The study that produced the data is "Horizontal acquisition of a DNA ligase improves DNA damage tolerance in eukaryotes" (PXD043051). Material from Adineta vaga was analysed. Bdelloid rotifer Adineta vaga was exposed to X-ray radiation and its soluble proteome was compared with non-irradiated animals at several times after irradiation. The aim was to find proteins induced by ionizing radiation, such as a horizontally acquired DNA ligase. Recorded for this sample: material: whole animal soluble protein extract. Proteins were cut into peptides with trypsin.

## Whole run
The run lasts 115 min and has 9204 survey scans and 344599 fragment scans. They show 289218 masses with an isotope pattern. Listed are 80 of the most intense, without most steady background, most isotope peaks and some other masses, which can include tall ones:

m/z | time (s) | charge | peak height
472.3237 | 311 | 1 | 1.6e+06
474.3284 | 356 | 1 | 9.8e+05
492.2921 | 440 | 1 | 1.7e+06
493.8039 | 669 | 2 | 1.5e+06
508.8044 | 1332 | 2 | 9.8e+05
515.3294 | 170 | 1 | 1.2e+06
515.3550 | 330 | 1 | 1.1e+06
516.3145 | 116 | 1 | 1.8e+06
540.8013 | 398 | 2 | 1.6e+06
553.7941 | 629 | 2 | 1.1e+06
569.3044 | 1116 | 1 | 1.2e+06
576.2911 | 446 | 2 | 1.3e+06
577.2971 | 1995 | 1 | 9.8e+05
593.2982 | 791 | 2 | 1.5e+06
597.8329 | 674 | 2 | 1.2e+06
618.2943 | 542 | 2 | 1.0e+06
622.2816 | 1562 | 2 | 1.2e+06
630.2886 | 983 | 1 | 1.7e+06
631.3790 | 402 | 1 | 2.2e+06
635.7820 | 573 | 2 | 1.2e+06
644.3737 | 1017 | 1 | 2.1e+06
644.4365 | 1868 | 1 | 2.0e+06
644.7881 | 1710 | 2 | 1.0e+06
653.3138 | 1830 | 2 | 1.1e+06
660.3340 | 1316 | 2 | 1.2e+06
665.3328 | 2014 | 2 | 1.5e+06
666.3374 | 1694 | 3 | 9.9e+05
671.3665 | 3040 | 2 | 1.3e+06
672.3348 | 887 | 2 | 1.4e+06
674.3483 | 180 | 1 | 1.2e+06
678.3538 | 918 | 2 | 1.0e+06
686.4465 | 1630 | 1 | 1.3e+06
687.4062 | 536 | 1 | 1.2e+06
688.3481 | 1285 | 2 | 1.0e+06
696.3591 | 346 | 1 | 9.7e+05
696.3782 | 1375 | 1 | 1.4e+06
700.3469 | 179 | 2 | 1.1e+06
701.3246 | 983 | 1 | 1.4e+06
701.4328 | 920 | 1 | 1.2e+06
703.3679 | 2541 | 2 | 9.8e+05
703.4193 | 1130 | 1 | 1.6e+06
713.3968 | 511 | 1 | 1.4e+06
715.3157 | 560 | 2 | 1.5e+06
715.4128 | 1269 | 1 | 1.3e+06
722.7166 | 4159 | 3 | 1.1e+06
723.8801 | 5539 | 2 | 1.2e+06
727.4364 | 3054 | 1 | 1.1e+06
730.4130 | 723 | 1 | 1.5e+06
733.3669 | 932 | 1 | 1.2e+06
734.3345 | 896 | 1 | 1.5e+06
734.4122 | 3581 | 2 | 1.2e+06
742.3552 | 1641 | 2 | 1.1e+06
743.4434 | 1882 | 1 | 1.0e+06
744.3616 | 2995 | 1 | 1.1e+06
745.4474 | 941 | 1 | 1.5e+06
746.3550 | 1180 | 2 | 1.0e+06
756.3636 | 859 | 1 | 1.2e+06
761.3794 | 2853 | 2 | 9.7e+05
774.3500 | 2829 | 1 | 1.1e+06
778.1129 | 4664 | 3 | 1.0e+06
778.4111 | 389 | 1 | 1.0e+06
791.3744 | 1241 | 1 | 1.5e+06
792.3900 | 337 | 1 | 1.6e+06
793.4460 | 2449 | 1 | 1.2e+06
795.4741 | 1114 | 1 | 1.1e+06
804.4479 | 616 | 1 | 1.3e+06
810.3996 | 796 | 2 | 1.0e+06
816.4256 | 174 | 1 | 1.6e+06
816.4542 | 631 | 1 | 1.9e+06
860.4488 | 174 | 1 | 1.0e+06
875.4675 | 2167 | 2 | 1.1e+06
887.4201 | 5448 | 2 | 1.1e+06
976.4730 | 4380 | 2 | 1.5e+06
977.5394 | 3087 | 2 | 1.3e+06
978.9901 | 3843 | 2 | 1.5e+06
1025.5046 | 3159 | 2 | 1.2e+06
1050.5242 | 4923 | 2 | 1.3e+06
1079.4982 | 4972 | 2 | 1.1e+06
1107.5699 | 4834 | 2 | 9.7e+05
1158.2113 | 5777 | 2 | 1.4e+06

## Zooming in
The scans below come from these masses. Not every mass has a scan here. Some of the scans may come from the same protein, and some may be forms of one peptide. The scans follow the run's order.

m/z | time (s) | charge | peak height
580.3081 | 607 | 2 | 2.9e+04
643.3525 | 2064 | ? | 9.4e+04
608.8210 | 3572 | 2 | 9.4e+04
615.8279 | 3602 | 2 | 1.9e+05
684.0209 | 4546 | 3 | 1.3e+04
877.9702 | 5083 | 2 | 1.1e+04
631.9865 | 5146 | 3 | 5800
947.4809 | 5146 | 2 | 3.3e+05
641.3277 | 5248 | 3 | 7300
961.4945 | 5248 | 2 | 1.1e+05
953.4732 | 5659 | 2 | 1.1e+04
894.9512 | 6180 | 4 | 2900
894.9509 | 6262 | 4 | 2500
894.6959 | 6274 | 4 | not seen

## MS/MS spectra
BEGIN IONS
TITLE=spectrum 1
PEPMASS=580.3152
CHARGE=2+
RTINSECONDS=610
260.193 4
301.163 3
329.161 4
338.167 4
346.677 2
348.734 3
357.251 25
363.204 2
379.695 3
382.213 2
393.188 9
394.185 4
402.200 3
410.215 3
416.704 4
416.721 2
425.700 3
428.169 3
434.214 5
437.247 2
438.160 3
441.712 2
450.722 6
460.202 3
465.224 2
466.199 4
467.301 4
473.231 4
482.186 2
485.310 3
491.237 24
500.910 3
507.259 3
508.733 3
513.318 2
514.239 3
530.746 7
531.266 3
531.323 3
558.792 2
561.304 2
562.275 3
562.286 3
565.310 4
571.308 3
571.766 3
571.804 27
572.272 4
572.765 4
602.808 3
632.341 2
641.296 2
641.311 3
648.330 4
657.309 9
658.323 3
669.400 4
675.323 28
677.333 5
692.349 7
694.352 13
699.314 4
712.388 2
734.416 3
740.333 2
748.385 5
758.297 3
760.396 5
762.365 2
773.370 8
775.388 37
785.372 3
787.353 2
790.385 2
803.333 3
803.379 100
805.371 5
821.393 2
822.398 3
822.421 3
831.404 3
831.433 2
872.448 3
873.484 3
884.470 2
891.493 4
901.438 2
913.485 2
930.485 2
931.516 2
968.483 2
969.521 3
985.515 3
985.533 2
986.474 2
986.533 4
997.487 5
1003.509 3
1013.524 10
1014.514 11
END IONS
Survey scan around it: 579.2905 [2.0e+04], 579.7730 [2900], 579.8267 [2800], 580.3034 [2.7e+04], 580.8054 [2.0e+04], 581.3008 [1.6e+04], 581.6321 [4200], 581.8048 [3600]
Interpreted peaks: 260.19 y2, 357.25 y3, 485.31 y4, 669.40 y6, 1003.51 y9, 434.21 b3, 491.24 b4, 675.32 b6, 338.17 b6²⁺, 803.38 b7, 402.20 b7²⁺, 450.72 b8²⁺, 1013.52 b9, 507.26 b9²⁺, 467.30 y4-H2O, 872.45 y8-NH3, 985.52 y9-H2O, 473.23 b4-H2O, 657.31 b6-H2O, 329.16 b6-H2O²⁺, 785.37 b7-H2O, 393.19 b7-H2O²⁺, 441.71 b8-H2O²⁺, 775.39 a7, 571.31 parent-H2O²⁺, 571.80 parent-NH3²⁺
Likeliest peptide: RNYGPSQPLK (99%)
From: a variant or close relative of Adenosylhomocysteinase (XAT740_LOCUS36125, A0A815NZ15, Adineta ricciae)

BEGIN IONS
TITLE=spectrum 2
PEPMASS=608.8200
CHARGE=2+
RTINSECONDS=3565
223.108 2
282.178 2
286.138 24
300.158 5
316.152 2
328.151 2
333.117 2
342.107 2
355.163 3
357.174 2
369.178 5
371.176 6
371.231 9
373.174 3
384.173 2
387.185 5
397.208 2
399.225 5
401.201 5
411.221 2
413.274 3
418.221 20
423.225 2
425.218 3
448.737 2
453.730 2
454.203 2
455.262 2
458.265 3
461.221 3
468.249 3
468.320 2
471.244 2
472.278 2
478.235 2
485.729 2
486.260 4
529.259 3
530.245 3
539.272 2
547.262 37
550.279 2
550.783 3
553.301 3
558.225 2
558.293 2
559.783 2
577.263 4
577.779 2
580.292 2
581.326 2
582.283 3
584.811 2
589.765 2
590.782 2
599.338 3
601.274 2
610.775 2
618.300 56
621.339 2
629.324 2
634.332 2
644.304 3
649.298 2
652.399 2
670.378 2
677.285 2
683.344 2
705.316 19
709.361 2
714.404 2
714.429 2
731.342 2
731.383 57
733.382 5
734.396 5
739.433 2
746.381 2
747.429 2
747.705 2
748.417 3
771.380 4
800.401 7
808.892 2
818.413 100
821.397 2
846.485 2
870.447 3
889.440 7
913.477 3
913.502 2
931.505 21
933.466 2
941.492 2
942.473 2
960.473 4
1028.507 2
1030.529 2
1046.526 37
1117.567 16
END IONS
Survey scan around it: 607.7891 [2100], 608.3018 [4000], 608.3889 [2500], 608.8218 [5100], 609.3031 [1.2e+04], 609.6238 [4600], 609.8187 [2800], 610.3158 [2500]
Interpreted peaks: 418.22 y3, 547.26 y4, 618.30 y5, 731.38 y6, 818.41 y7, 931.51 y8, 1046.53 y9, 1117.57 y10, 286.14 b3, 399.23 b4, 486.26 b5, 599.34 b6, 670.38 b7, 529.26 y4-H2O, 601.27 y5-NH3, 800.40 y7-H2O, 401.20 y7-NH3²⁺, 1028.51 y9-H2O, 550.28 y10-H2O²⁺, 468.25 b5-H2O, 581.33 b6-H2O, 371.23 a4, 458.27 a5, 300.16 internal-ADL, 316.15 internal-DLS, 387.19 internal-ADLS, 550.78 y10-H2O²⁺ M+1
Likeliest peptide: VADLSLAEWGR (99%)
From: a variant or close relative of Adenosylhomocysteinase (XAT740_LOCUS36125, A0A815NZ15, Adineta ricciae)

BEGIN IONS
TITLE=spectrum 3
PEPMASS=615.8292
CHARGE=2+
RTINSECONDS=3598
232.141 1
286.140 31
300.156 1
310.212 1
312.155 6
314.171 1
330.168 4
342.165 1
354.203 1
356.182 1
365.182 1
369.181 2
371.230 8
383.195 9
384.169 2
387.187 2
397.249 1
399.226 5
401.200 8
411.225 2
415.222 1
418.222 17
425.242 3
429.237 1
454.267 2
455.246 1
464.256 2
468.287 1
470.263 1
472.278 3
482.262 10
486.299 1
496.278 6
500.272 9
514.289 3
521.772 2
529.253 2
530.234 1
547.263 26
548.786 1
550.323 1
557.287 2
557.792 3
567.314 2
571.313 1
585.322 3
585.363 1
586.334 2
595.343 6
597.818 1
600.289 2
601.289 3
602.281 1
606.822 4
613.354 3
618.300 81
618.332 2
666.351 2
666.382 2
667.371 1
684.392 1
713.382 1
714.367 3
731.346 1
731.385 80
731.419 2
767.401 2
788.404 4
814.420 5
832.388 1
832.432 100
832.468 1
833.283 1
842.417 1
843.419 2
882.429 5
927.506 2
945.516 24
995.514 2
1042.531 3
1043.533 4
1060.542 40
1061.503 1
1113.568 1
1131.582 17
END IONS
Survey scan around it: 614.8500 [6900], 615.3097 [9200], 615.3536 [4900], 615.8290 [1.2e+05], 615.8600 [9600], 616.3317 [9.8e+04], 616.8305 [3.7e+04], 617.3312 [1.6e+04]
Interpreted peaks: none
Likeliest peptide: no peptide assigned

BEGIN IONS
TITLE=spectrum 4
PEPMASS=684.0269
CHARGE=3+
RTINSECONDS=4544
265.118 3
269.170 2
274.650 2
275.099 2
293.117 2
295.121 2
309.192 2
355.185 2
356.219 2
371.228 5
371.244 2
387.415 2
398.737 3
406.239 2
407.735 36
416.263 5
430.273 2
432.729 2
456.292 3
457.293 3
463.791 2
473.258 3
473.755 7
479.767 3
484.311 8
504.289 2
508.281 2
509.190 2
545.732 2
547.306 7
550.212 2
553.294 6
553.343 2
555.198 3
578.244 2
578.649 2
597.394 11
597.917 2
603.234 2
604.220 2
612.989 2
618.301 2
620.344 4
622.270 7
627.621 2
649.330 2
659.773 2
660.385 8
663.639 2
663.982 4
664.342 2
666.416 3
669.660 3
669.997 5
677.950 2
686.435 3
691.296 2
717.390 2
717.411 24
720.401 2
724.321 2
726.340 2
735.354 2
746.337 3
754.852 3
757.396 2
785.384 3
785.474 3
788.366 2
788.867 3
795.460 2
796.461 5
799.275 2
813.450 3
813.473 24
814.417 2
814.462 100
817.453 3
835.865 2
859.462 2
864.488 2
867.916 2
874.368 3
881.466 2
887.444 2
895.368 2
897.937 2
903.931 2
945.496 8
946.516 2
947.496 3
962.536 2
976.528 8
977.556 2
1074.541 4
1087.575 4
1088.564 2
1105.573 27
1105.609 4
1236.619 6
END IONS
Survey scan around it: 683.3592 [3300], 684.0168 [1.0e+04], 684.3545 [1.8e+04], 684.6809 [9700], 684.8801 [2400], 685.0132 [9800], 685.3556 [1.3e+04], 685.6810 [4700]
Interpreted peaks: 416.26 y3, 547.31 y4, 660.39 y5, 717.41 y6, 814.46 y7, 407.74 y7²⁺, 945.50 y8, 473.26 y8²⁺, 1074.54 y9, 813.47 b7, 976.53 b8, 1105.57 b9, 553.29 b9²⁺, 1236.62 b10, 666.42 b6-H2O, 795.46 b7-H2O, 479.77 b8-H2O²⁺, 1087.58 b9-H2O, 1088.56 b9-NH3, 785.47 a7
Likeliest peptide: K(me)E(me)ITLAEYEMPGLMQLR (40%) / KE(me)ITLAE(me)YEMPGLMQLR (30%) / K(me)EITLAE(me)YEMPGLMQLR (10%)
The fragments leave the site open.
From: Adenosylhomocysteinase (XAT740_LOCUS36125, A0A815NZ15, Adineta ricciae), if the peptide is right

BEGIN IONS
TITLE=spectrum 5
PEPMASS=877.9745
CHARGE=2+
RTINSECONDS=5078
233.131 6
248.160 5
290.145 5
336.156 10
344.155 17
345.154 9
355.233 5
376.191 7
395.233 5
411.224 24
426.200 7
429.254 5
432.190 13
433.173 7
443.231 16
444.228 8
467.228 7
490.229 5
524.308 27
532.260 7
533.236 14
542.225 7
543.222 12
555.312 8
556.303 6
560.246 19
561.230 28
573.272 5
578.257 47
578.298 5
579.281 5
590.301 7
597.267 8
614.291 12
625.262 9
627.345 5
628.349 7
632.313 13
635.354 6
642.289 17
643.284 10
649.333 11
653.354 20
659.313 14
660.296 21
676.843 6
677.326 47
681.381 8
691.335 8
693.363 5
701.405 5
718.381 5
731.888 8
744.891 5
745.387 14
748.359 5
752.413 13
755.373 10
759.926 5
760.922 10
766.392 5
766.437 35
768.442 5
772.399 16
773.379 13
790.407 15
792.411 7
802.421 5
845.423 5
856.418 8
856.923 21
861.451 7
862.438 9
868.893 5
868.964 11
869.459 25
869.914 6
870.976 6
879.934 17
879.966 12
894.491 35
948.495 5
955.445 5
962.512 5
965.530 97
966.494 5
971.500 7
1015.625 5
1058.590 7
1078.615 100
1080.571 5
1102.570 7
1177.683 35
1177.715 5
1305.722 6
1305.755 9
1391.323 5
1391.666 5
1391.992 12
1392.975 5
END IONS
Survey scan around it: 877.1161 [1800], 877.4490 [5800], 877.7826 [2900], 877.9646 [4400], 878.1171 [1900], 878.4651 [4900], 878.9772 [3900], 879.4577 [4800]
Interpreted peaks: 248.16 y2, 411.22 y3, 524.31 y4, 653.35 y5, 766.44 y6, 894.49 y7, 965.53 y8, 1078.62 y9, 1177.68 y10, 760.92 y13²⁺, 336.16 b3, 578.26 b5, 677.33 b6, 790.41 b7, 861.45 b8, 948.50 y8-NH3, 752.41 y13-NH3²⁺, 432.19 b4-H2O, 433.17 b4-NH3, 560.25 b5-H2O, 561.23 b5-NH3, 659.31 b6-H2O, 660.30 b6-NH3, 772.40 b7-H2O, 773.38 b7-NH3, 971.50 b9-H2O, 649.33 a6, 868.96 parent-H2O²⁺, 869.46 parent-NH3²⁺, 344.16 internal-TNQ
Likeliest peptide: SFTNQVLAQIELYTK (99%)
From: a variant or close relative of Adenosylhomocysteinase (XAT740_LOCUS36125, A0A815NZ15, Adineta ricciae)

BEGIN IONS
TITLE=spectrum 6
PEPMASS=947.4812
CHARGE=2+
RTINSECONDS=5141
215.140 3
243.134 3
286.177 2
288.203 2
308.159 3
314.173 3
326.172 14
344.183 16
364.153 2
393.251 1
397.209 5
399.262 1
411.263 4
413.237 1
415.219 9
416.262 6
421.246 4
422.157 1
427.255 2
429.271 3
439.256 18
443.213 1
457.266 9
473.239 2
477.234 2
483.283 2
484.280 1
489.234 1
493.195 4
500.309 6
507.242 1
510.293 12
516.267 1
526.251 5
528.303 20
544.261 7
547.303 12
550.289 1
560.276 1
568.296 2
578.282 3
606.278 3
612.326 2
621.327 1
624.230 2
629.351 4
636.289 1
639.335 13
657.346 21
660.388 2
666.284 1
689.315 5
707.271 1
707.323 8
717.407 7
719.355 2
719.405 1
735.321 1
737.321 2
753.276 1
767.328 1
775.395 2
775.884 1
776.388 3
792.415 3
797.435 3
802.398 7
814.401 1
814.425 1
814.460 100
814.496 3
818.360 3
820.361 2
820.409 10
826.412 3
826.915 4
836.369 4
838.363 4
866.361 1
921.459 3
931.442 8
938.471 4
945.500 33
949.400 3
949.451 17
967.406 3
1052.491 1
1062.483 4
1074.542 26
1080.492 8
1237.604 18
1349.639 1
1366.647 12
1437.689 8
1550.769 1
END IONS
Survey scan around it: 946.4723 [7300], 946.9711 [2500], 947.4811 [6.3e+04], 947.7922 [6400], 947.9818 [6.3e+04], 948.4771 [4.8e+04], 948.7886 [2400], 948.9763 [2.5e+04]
Interpreted peaks: 288.20 y2, 416.26 y3, 547.30 y4, 660.39 y5, 717.41 y6, 814.46 y7, 945.50 y8, 1074.54 y9, 1237.60 y10, 1366.65 y11, 1437.69 y12, 1550.77 y13, 775.88 y13²⁺, 826.41 y14²⁺, 243.13 b2, 344.18 b3, 457.27 b4, 528.30 b5, 657.35 b6, 820.41 b7, 949.45 b8, 1080.49 b9, 797.44 y7-NH3, 326.17 b3-H2O, 439.26 b4-H2O, 510.29 b5-H2O, 639.34 b6-H2O, 802.40 b7-H2O, 931.44 b8-H2O, 1062.48 b9-H2O, 215.14 a2, 429.27 a4, 500.31 a5, 629.35 a6, 792.42 a7, 921.46 a8, 1052.49 a9, 938.47 parent-H2O²⁺, 286.18 internal-TLA, 314.17 internal-LAE, 364.15 internal-AEY, 399.26 internal-ITLA, 415.22 internal-TLAE, 422.16 internal-EYE, 477.23 internal-LAEY, 493.20 internal-AEYE, 826.92 y14²⁺ M+1
Likeliest peptide: EITLAEYEMPGLMQLR (99%)
From: Adenosylhomocysteinase (XAT740_LOCUS36125, A0A815NZ15, Adineta ricciae)

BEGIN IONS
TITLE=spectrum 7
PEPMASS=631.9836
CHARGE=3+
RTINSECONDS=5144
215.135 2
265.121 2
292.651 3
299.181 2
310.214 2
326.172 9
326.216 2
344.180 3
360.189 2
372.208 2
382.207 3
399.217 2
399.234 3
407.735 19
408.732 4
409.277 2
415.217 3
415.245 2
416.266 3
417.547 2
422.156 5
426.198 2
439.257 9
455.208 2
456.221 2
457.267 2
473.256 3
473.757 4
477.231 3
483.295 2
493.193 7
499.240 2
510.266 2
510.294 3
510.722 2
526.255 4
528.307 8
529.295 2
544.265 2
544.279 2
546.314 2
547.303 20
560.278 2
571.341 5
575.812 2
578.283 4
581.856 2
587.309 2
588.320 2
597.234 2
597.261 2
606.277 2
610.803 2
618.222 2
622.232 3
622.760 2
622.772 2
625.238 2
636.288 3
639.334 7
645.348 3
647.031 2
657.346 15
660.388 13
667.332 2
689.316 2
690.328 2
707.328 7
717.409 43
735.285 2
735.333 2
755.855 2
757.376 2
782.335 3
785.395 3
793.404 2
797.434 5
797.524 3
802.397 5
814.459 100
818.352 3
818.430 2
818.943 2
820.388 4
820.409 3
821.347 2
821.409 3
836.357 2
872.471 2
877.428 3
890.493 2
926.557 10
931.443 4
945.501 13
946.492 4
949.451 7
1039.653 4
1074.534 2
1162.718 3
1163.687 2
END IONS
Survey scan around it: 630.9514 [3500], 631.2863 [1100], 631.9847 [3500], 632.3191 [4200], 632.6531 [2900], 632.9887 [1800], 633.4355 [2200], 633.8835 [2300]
The same neutral mass as scan 6, at another charge and at about the same time. The peaks in common include that scan's b8, y3, y4, y5, y6, y7, y8 and y9.
Interpreted peaks: 416.27 y3, 547.30 y4, 660.39 y5, 717.41 y6, 814.46 y7, 407.74 y7²⁺, 945.50 y8, 473.26 y8²⁺, 1074.53 y9, 344.18 b3, 457.27 b4, 528.31 b5, 657.35 b6, 820.41 b7, 949.45 b8, 399.23 y3-NH3, 529.30 y4-H2O, 797.43 y7-NH3, 399.22 y7-NH3²⁺, 610.80 y10-NH3²⁺, 326.17 b3-H2O, 439.26 b4-H2O, 510.29 b5-H2O, 639.33 b6-H2O, 802.40 b7-H2O, 931.44 b8-H2O, 415.22 internal-TLAE, 422.16 internal-EYE, 493.19 internal-AEYE
Likeliest peptide: EITLAEYEMPGLMQLR (99%)
From: Adenosylhomocysteinase (XAT740_LOCUS36125, A0A815NZ15, Adineta ricciae)

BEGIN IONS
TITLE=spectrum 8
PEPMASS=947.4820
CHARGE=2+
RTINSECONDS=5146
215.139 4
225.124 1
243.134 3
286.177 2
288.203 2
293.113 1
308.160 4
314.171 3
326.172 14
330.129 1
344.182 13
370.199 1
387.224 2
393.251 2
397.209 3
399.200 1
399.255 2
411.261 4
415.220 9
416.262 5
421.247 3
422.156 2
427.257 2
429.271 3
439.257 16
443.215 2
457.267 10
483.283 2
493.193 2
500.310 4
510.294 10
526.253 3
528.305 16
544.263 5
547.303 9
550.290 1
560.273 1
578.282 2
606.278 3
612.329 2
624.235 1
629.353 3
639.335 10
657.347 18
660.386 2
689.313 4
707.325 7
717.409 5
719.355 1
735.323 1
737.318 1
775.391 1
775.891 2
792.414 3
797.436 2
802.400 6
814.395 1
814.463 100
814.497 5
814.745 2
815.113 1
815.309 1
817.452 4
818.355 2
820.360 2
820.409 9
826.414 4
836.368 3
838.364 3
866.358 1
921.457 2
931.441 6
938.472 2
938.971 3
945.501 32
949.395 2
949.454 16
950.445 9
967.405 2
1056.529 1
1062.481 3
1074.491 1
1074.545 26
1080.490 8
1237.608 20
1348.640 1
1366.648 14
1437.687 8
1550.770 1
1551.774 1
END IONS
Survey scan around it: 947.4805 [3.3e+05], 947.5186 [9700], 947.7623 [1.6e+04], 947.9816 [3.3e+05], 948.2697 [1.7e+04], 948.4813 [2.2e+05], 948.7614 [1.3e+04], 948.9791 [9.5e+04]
Same precursor as scan 6 and at about the same time. Recurring here: scan 6's y8, y9, y10, y11, y12, y13, y13²⁺ and y14²⁺.
Interpreted peaks: 288.20 y2, 416.26 y3, 547.30 y4, 660.39 y5, 717.41 y6, 814.46 y7, 945.50 y8, 1074.55 y9, 1237.61 y10, 1366.65 y11, 1437.69 y12, 719.36 y12²⁺, 1550.77 y13, 775.89 y13²⁺, 826.41 y14²⁺, 243.13 b2, 344.18 b3, 457.27 b4, 528.31 b5, 657.35 b6, 820.41 b7, 949.45 b8, 1080.49 b9, 797.44 y7-NH3, 1056.53 y9-H2O, 1348.64 y11-H2O, 225.12 b2-H2O, 326.17 b3-H2O, 439.26 b4-H2O, 510.29 b5-H2O, 639.34 b6-H2O, 802.40 b7-H2O, 931.44 b8-H2O, 1062.48 b9-H2O, 215.14 a2, 429.27 a4, 500.31 a5, 629.35 a6, 792.41 a7, 921.46 a8, 938.47 parent-H2O²⁺, 938.97 parent-NH3²⁺, 286.18 internal-TLA, 293.11 internal-EY, 314.17 internal-LAE, 415.22 internal-TLAE, 422.16 internal-EYE, 493.19 internal-AEYE, 1551.77 y13 M+1
Likeliest peptide: EITLAEYEMPGLMQLR (99%)
From: Adenosylhomocysteinase (XAT740_LOCUS36125, A0A815NZ15, Adineta ricciae)

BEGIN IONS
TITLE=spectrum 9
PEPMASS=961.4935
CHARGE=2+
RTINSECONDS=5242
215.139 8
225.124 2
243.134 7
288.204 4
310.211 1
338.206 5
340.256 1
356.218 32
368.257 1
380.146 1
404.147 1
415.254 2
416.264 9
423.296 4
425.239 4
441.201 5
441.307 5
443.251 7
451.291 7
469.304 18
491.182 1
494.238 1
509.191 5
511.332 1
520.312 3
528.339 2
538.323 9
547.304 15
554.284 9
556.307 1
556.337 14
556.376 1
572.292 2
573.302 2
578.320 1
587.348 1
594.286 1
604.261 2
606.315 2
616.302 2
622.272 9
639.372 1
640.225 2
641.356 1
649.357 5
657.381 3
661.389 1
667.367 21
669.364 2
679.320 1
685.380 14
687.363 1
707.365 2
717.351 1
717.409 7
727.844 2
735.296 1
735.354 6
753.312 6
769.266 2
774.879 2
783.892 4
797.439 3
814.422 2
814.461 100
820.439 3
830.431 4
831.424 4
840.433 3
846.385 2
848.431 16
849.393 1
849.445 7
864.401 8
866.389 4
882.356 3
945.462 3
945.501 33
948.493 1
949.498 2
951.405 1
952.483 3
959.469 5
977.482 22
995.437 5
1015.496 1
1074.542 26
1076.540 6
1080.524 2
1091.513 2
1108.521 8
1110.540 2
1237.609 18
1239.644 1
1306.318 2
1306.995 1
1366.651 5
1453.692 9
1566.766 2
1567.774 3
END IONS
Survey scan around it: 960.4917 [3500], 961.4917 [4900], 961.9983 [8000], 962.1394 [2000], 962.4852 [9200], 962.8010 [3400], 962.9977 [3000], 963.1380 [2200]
Interpreted peaks: 288.20 y2, 416.26 y3, 547.30 y4, 717.41 y6, 814.46 y7, 1453.69 y12, 1566.77 y13, 783.89 y13²⁺, 840.43 y14²⁺, 243.13 b2, 356.22 b3, 469.30 b4, 1108.52 b9, 797.44 y7-NH3, 774.88 y13-H2O²⁺, 831.42 y14-H2O²⁺, 225.12 b2-H2O, 338.21 b3-H2O, 451.29 b4-H2O, 215.14 a2, 441.31 a4, 1080.52 a9, 952.48 parent-H2O²⁺, 1567.77 y13 M+1
Likeliest peptide: EIILAEYEM(ox)PGLMQLR (99%)
From: a variant or close relative of Adenosylhomocysteinase (XAT740_LOCUS36125, A0A815NZ15, Adineta ricciae)

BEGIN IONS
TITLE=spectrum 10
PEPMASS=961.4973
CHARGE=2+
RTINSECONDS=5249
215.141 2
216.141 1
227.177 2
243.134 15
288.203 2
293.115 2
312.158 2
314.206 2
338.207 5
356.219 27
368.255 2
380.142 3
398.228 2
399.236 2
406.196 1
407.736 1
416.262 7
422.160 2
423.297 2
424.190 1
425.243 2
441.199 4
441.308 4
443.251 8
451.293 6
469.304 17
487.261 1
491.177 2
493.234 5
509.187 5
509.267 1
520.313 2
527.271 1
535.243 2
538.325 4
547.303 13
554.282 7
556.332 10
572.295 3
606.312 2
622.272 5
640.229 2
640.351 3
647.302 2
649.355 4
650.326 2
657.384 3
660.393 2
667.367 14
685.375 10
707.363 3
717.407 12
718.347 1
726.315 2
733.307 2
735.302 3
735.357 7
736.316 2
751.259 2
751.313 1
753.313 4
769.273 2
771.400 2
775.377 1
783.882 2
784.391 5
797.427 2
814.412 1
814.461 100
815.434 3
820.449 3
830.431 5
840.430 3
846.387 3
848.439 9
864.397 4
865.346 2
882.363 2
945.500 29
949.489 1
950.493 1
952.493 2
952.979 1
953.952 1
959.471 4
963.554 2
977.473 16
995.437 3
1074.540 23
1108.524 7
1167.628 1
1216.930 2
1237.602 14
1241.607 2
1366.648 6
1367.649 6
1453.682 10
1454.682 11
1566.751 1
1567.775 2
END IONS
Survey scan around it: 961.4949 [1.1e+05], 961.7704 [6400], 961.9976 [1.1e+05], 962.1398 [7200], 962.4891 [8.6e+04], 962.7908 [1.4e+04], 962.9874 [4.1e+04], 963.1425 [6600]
The same precursor as scan 9 and at about the same time. Shared peaks include scan 9's y2, y3, y4, y6, y7, y12, y13²⁺ and y14²⁺.
Interpreted peaks: 288.20 y2, 416.26 y3, 547.30 y4, 660.39 y5, 717.41 y6, 814.46 y7, 1453.68 y12, 783.88 y13²⁺, 840.43 y14²⁺, 243.13 b2, 356.22 b3, 469.30 b4, 1108.52 b9, 399.24 y3-NH3, 775.38 y13-NH3²⁺, 338.21 b3-H2O, 451.29 b4-H2O, 215.14 a2, 441.31 a4, 952.49 parent-H2O²⁺, 952.98 parent-NH3²⁺, 227.18 internal-II, 293.12 internal-EY, 640.35 internal-PGLMQL, 1454.68 y12 M+1
Likeliest peptide: EIILAEYEM(ox)PGLMQLR (99%)
From: a variant or close relative of Adenosylhomocysteinase (XAT740_LOCUS36125, A0A815NZ15, Adineta ricciae)

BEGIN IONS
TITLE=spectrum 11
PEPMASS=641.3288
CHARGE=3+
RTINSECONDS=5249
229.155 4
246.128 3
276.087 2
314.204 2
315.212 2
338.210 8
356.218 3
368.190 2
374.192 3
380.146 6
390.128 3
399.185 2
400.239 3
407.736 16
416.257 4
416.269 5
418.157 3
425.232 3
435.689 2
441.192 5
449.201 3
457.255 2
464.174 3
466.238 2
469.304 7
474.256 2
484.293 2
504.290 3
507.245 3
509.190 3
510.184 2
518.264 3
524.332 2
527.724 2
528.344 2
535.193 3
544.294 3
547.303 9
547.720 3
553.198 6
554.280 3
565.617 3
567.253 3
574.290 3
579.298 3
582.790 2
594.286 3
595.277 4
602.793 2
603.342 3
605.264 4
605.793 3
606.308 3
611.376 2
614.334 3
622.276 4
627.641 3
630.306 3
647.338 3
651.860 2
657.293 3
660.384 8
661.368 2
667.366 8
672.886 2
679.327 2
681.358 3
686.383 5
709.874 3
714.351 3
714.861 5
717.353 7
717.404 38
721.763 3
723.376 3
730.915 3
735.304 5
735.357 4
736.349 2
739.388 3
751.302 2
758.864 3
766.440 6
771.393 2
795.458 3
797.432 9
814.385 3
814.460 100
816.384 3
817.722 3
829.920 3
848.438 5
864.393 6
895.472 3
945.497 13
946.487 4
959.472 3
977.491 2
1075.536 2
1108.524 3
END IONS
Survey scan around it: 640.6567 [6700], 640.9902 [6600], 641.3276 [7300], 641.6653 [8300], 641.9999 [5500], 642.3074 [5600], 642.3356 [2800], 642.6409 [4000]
The same neutral mass as scan 9, in a different charge state and at about the same time. Shared peaks include scan 9's b3, b4, b9, y3, y4, y6 and y7.
Interpreted peaks: 416.26 y3, 547.30 y4, 660.38 y5, 717.40 y6, 814.46 y7, 407.74 y7²⁺, 356.22 b3, 469.30 b4, 1108.52 b9, 797.43 y7-NH3, 338.21 b3-H2O
Likeliest peptide: EIILAEYEM(ox)PGLMQLR (90%)
From: a variant or close relative of Adenosylhomocysteinase (XAT740_LOCUS36125, A0A815NZ15, Adineta ricciae)

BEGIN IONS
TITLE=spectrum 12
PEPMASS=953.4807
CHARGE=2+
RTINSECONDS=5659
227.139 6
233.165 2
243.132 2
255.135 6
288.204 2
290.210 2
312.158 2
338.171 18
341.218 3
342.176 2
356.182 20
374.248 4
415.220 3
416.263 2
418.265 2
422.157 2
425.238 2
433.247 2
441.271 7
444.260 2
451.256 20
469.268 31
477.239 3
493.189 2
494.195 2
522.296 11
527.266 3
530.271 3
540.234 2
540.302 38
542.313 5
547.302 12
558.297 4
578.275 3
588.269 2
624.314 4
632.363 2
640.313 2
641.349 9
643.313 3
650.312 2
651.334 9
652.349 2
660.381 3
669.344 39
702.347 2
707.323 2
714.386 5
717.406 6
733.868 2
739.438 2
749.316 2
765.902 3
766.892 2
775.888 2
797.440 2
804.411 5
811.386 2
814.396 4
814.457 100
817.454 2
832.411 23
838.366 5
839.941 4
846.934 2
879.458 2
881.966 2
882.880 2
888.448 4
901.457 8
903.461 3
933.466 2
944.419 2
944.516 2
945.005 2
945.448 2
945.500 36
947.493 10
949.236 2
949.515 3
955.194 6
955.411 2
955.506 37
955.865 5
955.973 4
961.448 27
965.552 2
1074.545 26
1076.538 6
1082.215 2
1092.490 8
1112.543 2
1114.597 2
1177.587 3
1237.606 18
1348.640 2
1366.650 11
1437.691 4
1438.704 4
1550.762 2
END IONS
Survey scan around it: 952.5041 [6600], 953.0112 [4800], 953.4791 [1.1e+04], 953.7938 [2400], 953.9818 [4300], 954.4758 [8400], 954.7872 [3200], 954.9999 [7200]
Compared with scan 11, the neutral mass is about 16.02 Da lighter. Shared peaks include that scan's y3, y4, y5, y6 and y7.
Interpreted peaks: 288.20 y2, 416.26 y3, 547.30 y4, 660.38 y5, 717.41 y6, 814.46 y7, 945.50 y8, 1074.55 y9, 1237.61 y10, 1366.65 y11, 1437.69 y12, 1550.76 y13, 775.89 y13²⁺, 243.13 b2, 530.27 y4-NH3, 797.44 y7-NH3, 1348.64 y11-H2O, 766.89 y13-H2O²⁺, 422.16 internal-EYE, 493.19 internal-AEYE, 527.27 internal-PGLMQ, 1438.70 y12 M+1
Likeliest peptide: EIILAEYEMPGLMQLR (90%)
From: a variant or close relative of Adenosylhomocysteinase (XAT740_LOCUS36125, A0A815NZ15, Adineta ricciae)

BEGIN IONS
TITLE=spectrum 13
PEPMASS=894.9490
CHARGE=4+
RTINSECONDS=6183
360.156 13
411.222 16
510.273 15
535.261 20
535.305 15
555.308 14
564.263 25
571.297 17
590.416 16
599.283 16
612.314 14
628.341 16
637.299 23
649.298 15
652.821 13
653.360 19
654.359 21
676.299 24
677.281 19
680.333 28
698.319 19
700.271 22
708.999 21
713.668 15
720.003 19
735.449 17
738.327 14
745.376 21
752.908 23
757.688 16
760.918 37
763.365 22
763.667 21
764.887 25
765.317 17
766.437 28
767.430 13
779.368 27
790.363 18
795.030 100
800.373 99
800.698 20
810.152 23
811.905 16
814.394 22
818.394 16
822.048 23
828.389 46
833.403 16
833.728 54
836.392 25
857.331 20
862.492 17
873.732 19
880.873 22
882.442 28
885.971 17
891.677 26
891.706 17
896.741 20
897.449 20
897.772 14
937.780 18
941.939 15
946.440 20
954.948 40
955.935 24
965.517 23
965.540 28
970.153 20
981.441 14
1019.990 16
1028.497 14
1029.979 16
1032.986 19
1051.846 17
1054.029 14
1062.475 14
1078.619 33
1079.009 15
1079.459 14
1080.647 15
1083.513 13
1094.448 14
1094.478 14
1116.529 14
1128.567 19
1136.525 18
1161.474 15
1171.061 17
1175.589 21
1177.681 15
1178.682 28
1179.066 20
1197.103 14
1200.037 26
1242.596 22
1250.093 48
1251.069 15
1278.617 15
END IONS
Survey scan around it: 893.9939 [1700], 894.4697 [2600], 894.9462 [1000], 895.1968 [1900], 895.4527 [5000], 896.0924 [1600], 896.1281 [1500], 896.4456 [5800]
Compared with scan 5, this peptide measures about 1821.83 Da heavier. Recurring here: scan 5's y3, y5, y6, y8, y9 and y10.
Interpreted peaks: 411.22 y3, 653.36 y5, 766.44 y6, 965.54 y8, 1078.62 y9, 1177.68 y10, 745.38 b14²⁺, 954.95 b18²⁺, 1028.50 b19²⁺, 1079.01 b20²⁺, 1136.53 b21²⁺, 800.70 b22³⁺, 1250.09 b23²⁺, 833.73 b23³⁺, 937.78 b26³⁺, 752.91 y13-NH3²⁺, 946.44 b18-NH3²⁺, 1019.99 b19-NH3²⁺
Likeliest peptide: LVNLGC(cam)AHGHPSFVMSNSFTN(deam)QVLAQIELYTK (75%) / LVNLGC(cam)AHGHPSFVMSNSFTNQ(deam)VLAQIELYTK (5%)
The fragments leave the site open.
From: a variant or close relative of Adenosylhomocysteinase (XAT740_LOCUS36125, A0A815NZ15, Adineta ricciae), if the peptide is right

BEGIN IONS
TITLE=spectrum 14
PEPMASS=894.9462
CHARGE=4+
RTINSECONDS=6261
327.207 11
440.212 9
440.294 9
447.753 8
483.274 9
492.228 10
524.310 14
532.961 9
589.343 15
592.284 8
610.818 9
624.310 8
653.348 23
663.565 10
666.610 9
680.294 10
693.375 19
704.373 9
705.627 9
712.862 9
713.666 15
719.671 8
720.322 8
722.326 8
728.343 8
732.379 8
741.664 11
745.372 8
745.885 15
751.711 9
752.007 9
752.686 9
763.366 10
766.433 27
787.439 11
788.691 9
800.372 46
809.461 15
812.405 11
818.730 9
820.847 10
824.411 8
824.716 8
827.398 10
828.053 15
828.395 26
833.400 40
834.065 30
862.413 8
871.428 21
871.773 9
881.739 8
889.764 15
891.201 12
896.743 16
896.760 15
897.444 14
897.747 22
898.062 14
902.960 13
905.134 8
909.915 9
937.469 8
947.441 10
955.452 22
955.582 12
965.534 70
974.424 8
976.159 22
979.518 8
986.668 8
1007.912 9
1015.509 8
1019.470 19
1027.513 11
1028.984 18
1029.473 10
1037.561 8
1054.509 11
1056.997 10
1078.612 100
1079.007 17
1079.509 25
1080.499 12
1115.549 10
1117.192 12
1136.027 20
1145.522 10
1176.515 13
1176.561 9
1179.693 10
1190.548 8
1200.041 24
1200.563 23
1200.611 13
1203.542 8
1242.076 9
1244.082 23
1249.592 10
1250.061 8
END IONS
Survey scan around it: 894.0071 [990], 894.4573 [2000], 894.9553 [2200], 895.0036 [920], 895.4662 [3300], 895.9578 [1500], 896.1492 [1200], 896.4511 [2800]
Against scan 5, this peptide measures about 1821.82 Da heavier. The peaks in common include that scan's y4, y5, y6, y8 and y9.
Interpreted peaks: 524.31 y4, 653.35 y5, 766.43 y6, 447.75 y7²⁺, 965.53 y8, 483.27 y8²⁺, 1078.61 y9, 589.34 y10²⁺, 1027.51 y27³⁺, 327.21 b3, 440.29 b4, 745.37 b14²⁺, 955.45 b18²⁺, 1028.98 b19²⁺, 1079.51 b20²⁺, 1200.56 b22²⁺, 1250.06 b23²⁺, 871.43 b24³⁺
Likeliest peptide: LVNLGC(cam)AHGHPSFVMSN(deam)SFTNQVLAQIELYTK (55%) / LVNLGC(cam)AHGHPSFVMSNSFTNQVLAQIELYTK picked at isotope +1 (10%) / LVNLGC(cam)AHGHPSFVMSNSFTNQ(deam)VLAQIELYTK (10%) / LVNLGC(cam)AHGHPSFVMSNSFTN(deam)QVLAQIELYTK (5%)
From: a variant or close relative of Adenosylhomocysteinase (XAT740_LOCUS36125, A0A815NZ15, Adineta ricciae)

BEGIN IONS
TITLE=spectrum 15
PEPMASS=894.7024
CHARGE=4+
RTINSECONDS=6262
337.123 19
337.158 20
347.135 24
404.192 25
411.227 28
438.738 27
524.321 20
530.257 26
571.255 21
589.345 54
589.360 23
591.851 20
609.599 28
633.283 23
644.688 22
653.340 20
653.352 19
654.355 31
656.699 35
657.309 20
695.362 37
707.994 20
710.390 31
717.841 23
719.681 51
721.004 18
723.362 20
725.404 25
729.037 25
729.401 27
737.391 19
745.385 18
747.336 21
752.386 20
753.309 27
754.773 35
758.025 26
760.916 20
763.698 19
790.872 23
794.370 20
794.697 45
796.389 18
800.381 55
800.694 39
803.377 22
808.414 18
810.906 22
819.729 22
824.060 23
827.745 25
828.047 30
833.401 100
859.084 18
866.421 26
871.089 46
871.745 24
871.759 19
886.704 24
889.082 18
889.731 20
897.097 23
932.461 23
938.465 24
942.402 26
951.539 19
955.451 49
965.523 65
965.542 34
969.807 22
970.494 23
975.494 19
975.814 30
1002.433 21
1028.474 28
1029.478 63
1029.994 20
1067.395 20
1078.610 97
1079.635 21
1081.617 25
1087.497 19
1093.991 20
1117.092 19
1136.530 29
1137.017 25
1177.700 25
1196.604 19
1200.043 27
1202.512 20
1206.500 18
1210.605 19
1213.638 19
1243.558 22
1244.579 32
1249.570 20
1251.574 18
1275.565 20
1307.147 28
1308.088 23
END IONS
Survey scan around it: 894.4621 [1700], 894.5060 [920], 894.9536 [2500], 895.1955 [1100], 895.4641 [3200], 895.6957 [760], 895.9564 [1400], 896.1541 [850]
Against scan 5, the neutral mass is about 1820.85 Da heavier. Recurring here: scan 5's y3, y5, y8, y9, y10 and y13²⁺.
Interpreted peaks: 411.23 y3, 653.35 y5, 965.52 y8, 1078.61 y9, 1177.70 y10, 589.35 y10²⁺, 710.39 y12²⁺, 760.92 y13²⁺, 1210.61 y21²⁺, 530.26 b10²⁺, 745.39 b14²⁺, 810.91 b15²⁺, 1028.47 b19²⁺, 719.68 b20³⁺, 1200.04 b22²⁺, 800.38 b22³⁺, 1249.57 b23²⁺, 833.40 b23³⁺, 871.09 b24³⁺, 438.74 y7-H2O²⁺
Likeliest peptide: LVNLGC(cam)AHGHPSFVMSNSFTNQVLAQIELYTK (90%)
From: a variant or close relative of Adenosylhomocysteinase (XAT740_LOCUS36125, A0A815NZ15, Adineta ricciae)

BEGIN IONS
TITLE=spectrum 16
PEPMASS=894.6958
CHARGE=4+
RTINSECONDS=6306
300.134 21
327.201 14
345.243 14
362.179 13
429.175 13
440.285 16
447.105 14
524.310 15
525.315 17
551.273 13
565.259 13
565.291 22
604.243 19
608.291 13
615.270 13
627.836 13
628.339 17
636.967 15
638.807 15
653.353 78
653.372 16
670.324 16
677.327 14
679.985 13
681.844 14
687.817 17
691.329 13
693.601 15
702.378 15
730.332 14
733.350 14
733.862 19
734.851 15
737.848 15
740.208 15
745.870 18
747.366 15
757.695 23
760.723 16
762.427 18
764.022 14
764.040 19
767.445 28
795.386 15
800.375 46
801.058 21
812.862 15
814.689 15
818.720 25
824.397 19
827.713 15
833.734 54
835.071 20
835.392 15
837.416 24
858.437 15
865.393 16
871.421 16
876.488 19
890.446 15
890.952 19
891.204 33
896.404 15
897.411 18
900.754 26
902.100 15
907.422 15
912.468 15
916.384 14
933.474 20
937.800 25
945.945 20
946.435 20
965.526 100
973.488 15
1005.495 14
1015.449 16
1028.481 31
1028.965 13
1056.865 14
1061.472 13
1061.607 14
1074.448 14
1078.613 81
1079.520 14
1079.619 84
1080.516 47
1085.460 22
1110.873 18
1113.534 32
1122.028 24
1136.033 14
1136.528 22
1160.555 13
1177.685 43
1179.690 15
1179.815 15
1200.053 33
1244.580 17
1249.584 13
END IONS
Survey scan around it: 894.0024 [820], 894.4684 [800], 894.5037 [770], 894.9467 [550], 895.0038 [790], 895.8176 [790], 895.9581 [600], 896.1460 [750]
The same precursor as scan 15. The peaks in common include scan 15's b19²⁺, b22²⁺, b22³⁺, b23²⁺, y5, y8, y9 and y10.
Interpreted peaks: 524.31 y4, 653.35 y5, 965.53 y8, 1078.61 y9, 1177.69 y10, 653.37 y11²⁺, 327.20 b3, 440.29 b4, 636.97 b18³⁺, 1028.48 b19²⁺, 1136.03 b21²⁺, 757.70 b21³⁺, 1200.05 b22²⁺, 800.38 b22³⁺, 1249.58 b23²⁺, 876.49 y7-H2O, 1061.61 y9-NH3, 945.95 b18-H2O²⁺, 946.44 b18-NH3²⁺, 890.45 parent-NH3⁴⁺, 1079.62 y9 M+1, 1136.53 b21²⁺ M+1
Likeliest peptide: LVNLGC(cam)AHGHPSFVMSNSFTNQVLAQIELYTK (90%)
From: a variant or close relative of Adenosylhomocysteinase (XAT740_LOCUS36125, A0A815NZ15, Adineta ricciae)

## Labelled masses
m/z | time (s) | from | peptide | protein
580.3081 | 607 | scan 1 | RNYGPSQPLK | a variant or close relative of Adenosylhomocysteinase (A0A815NZ15)
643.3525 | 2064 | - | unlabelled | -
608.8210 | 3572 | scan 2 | VADLSLAEWGR | a variant or close relative of Adenosylhomocysteinase (A0A815NZ15)
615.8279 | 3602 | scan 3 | unlabelled | -
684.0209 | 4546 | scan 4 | K(me)E(me)ITLAEYEMPGLMQLR (only a guess) | Adenosylhomocysteinase (A0A815NZ15), if the peptide is right
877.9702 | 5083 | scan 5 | SFTNQVLAQIELYTK | a variant or close relative of Adenosylhomocysteinase (A0A815NZ15)
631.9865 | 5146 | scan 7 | EITLAEYEMPGLMQLR | Adenosylhomocysteinase (A0A815NZ15)
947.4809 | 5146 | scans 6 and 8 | EITLAEYEMPGLMQLR | Adenosylhomocysteinase (A0A815NZ15)
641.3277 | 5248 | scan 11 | EIILAEYEM(ox)PGLMQLR | a variant or close relative of Adenosylhomocysteinase (A0A815NZ15)
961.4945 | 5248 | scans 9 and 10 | EIILAEYEM(ox)PGLMQLR | a variant or close relative of Adenosylhomocysteinase (A0A815NZ15)
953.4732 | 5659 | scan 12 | EIILAEYEMPGLMQLR | a variant or close relative of Adenosylhomocysteinase (A0A815NZ15)
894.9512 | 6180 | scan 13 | LVNLGC(cam)AHGHPSFVMSNSFTN(deam)QVLAQIELYTK (uncertain) | a variant or close relative of Adenosylhomocysteinase (A0A815NZ15), if the peptide is right
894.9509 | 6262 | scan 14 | LVNLGC(cam)AHGHPSFVMSN(deam)SFTNQVLAQIELYTK (modification uncertain) | a variant or close relative of Adenosylhomocysteinase (A0A815NZ15)
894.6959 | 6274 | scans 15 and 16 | LVNLGC(cam)AHGHPSFVMSNSFTNQVLAQIELYTK | a variant or close relative of Adenosylhomocysteinase (A0A815NZ15)

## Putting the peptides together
- Scans 1, 2, 5, 6, 7, 8, 9, 10, 11, 12, 14, 15 and 16: 6 peptides of Adenosylhomocysteinase (XAT740_LOCUS36125, A0A815NZ15, Adineta ricciae) or of its close relatives. Scans 4 and 13 may belong here too.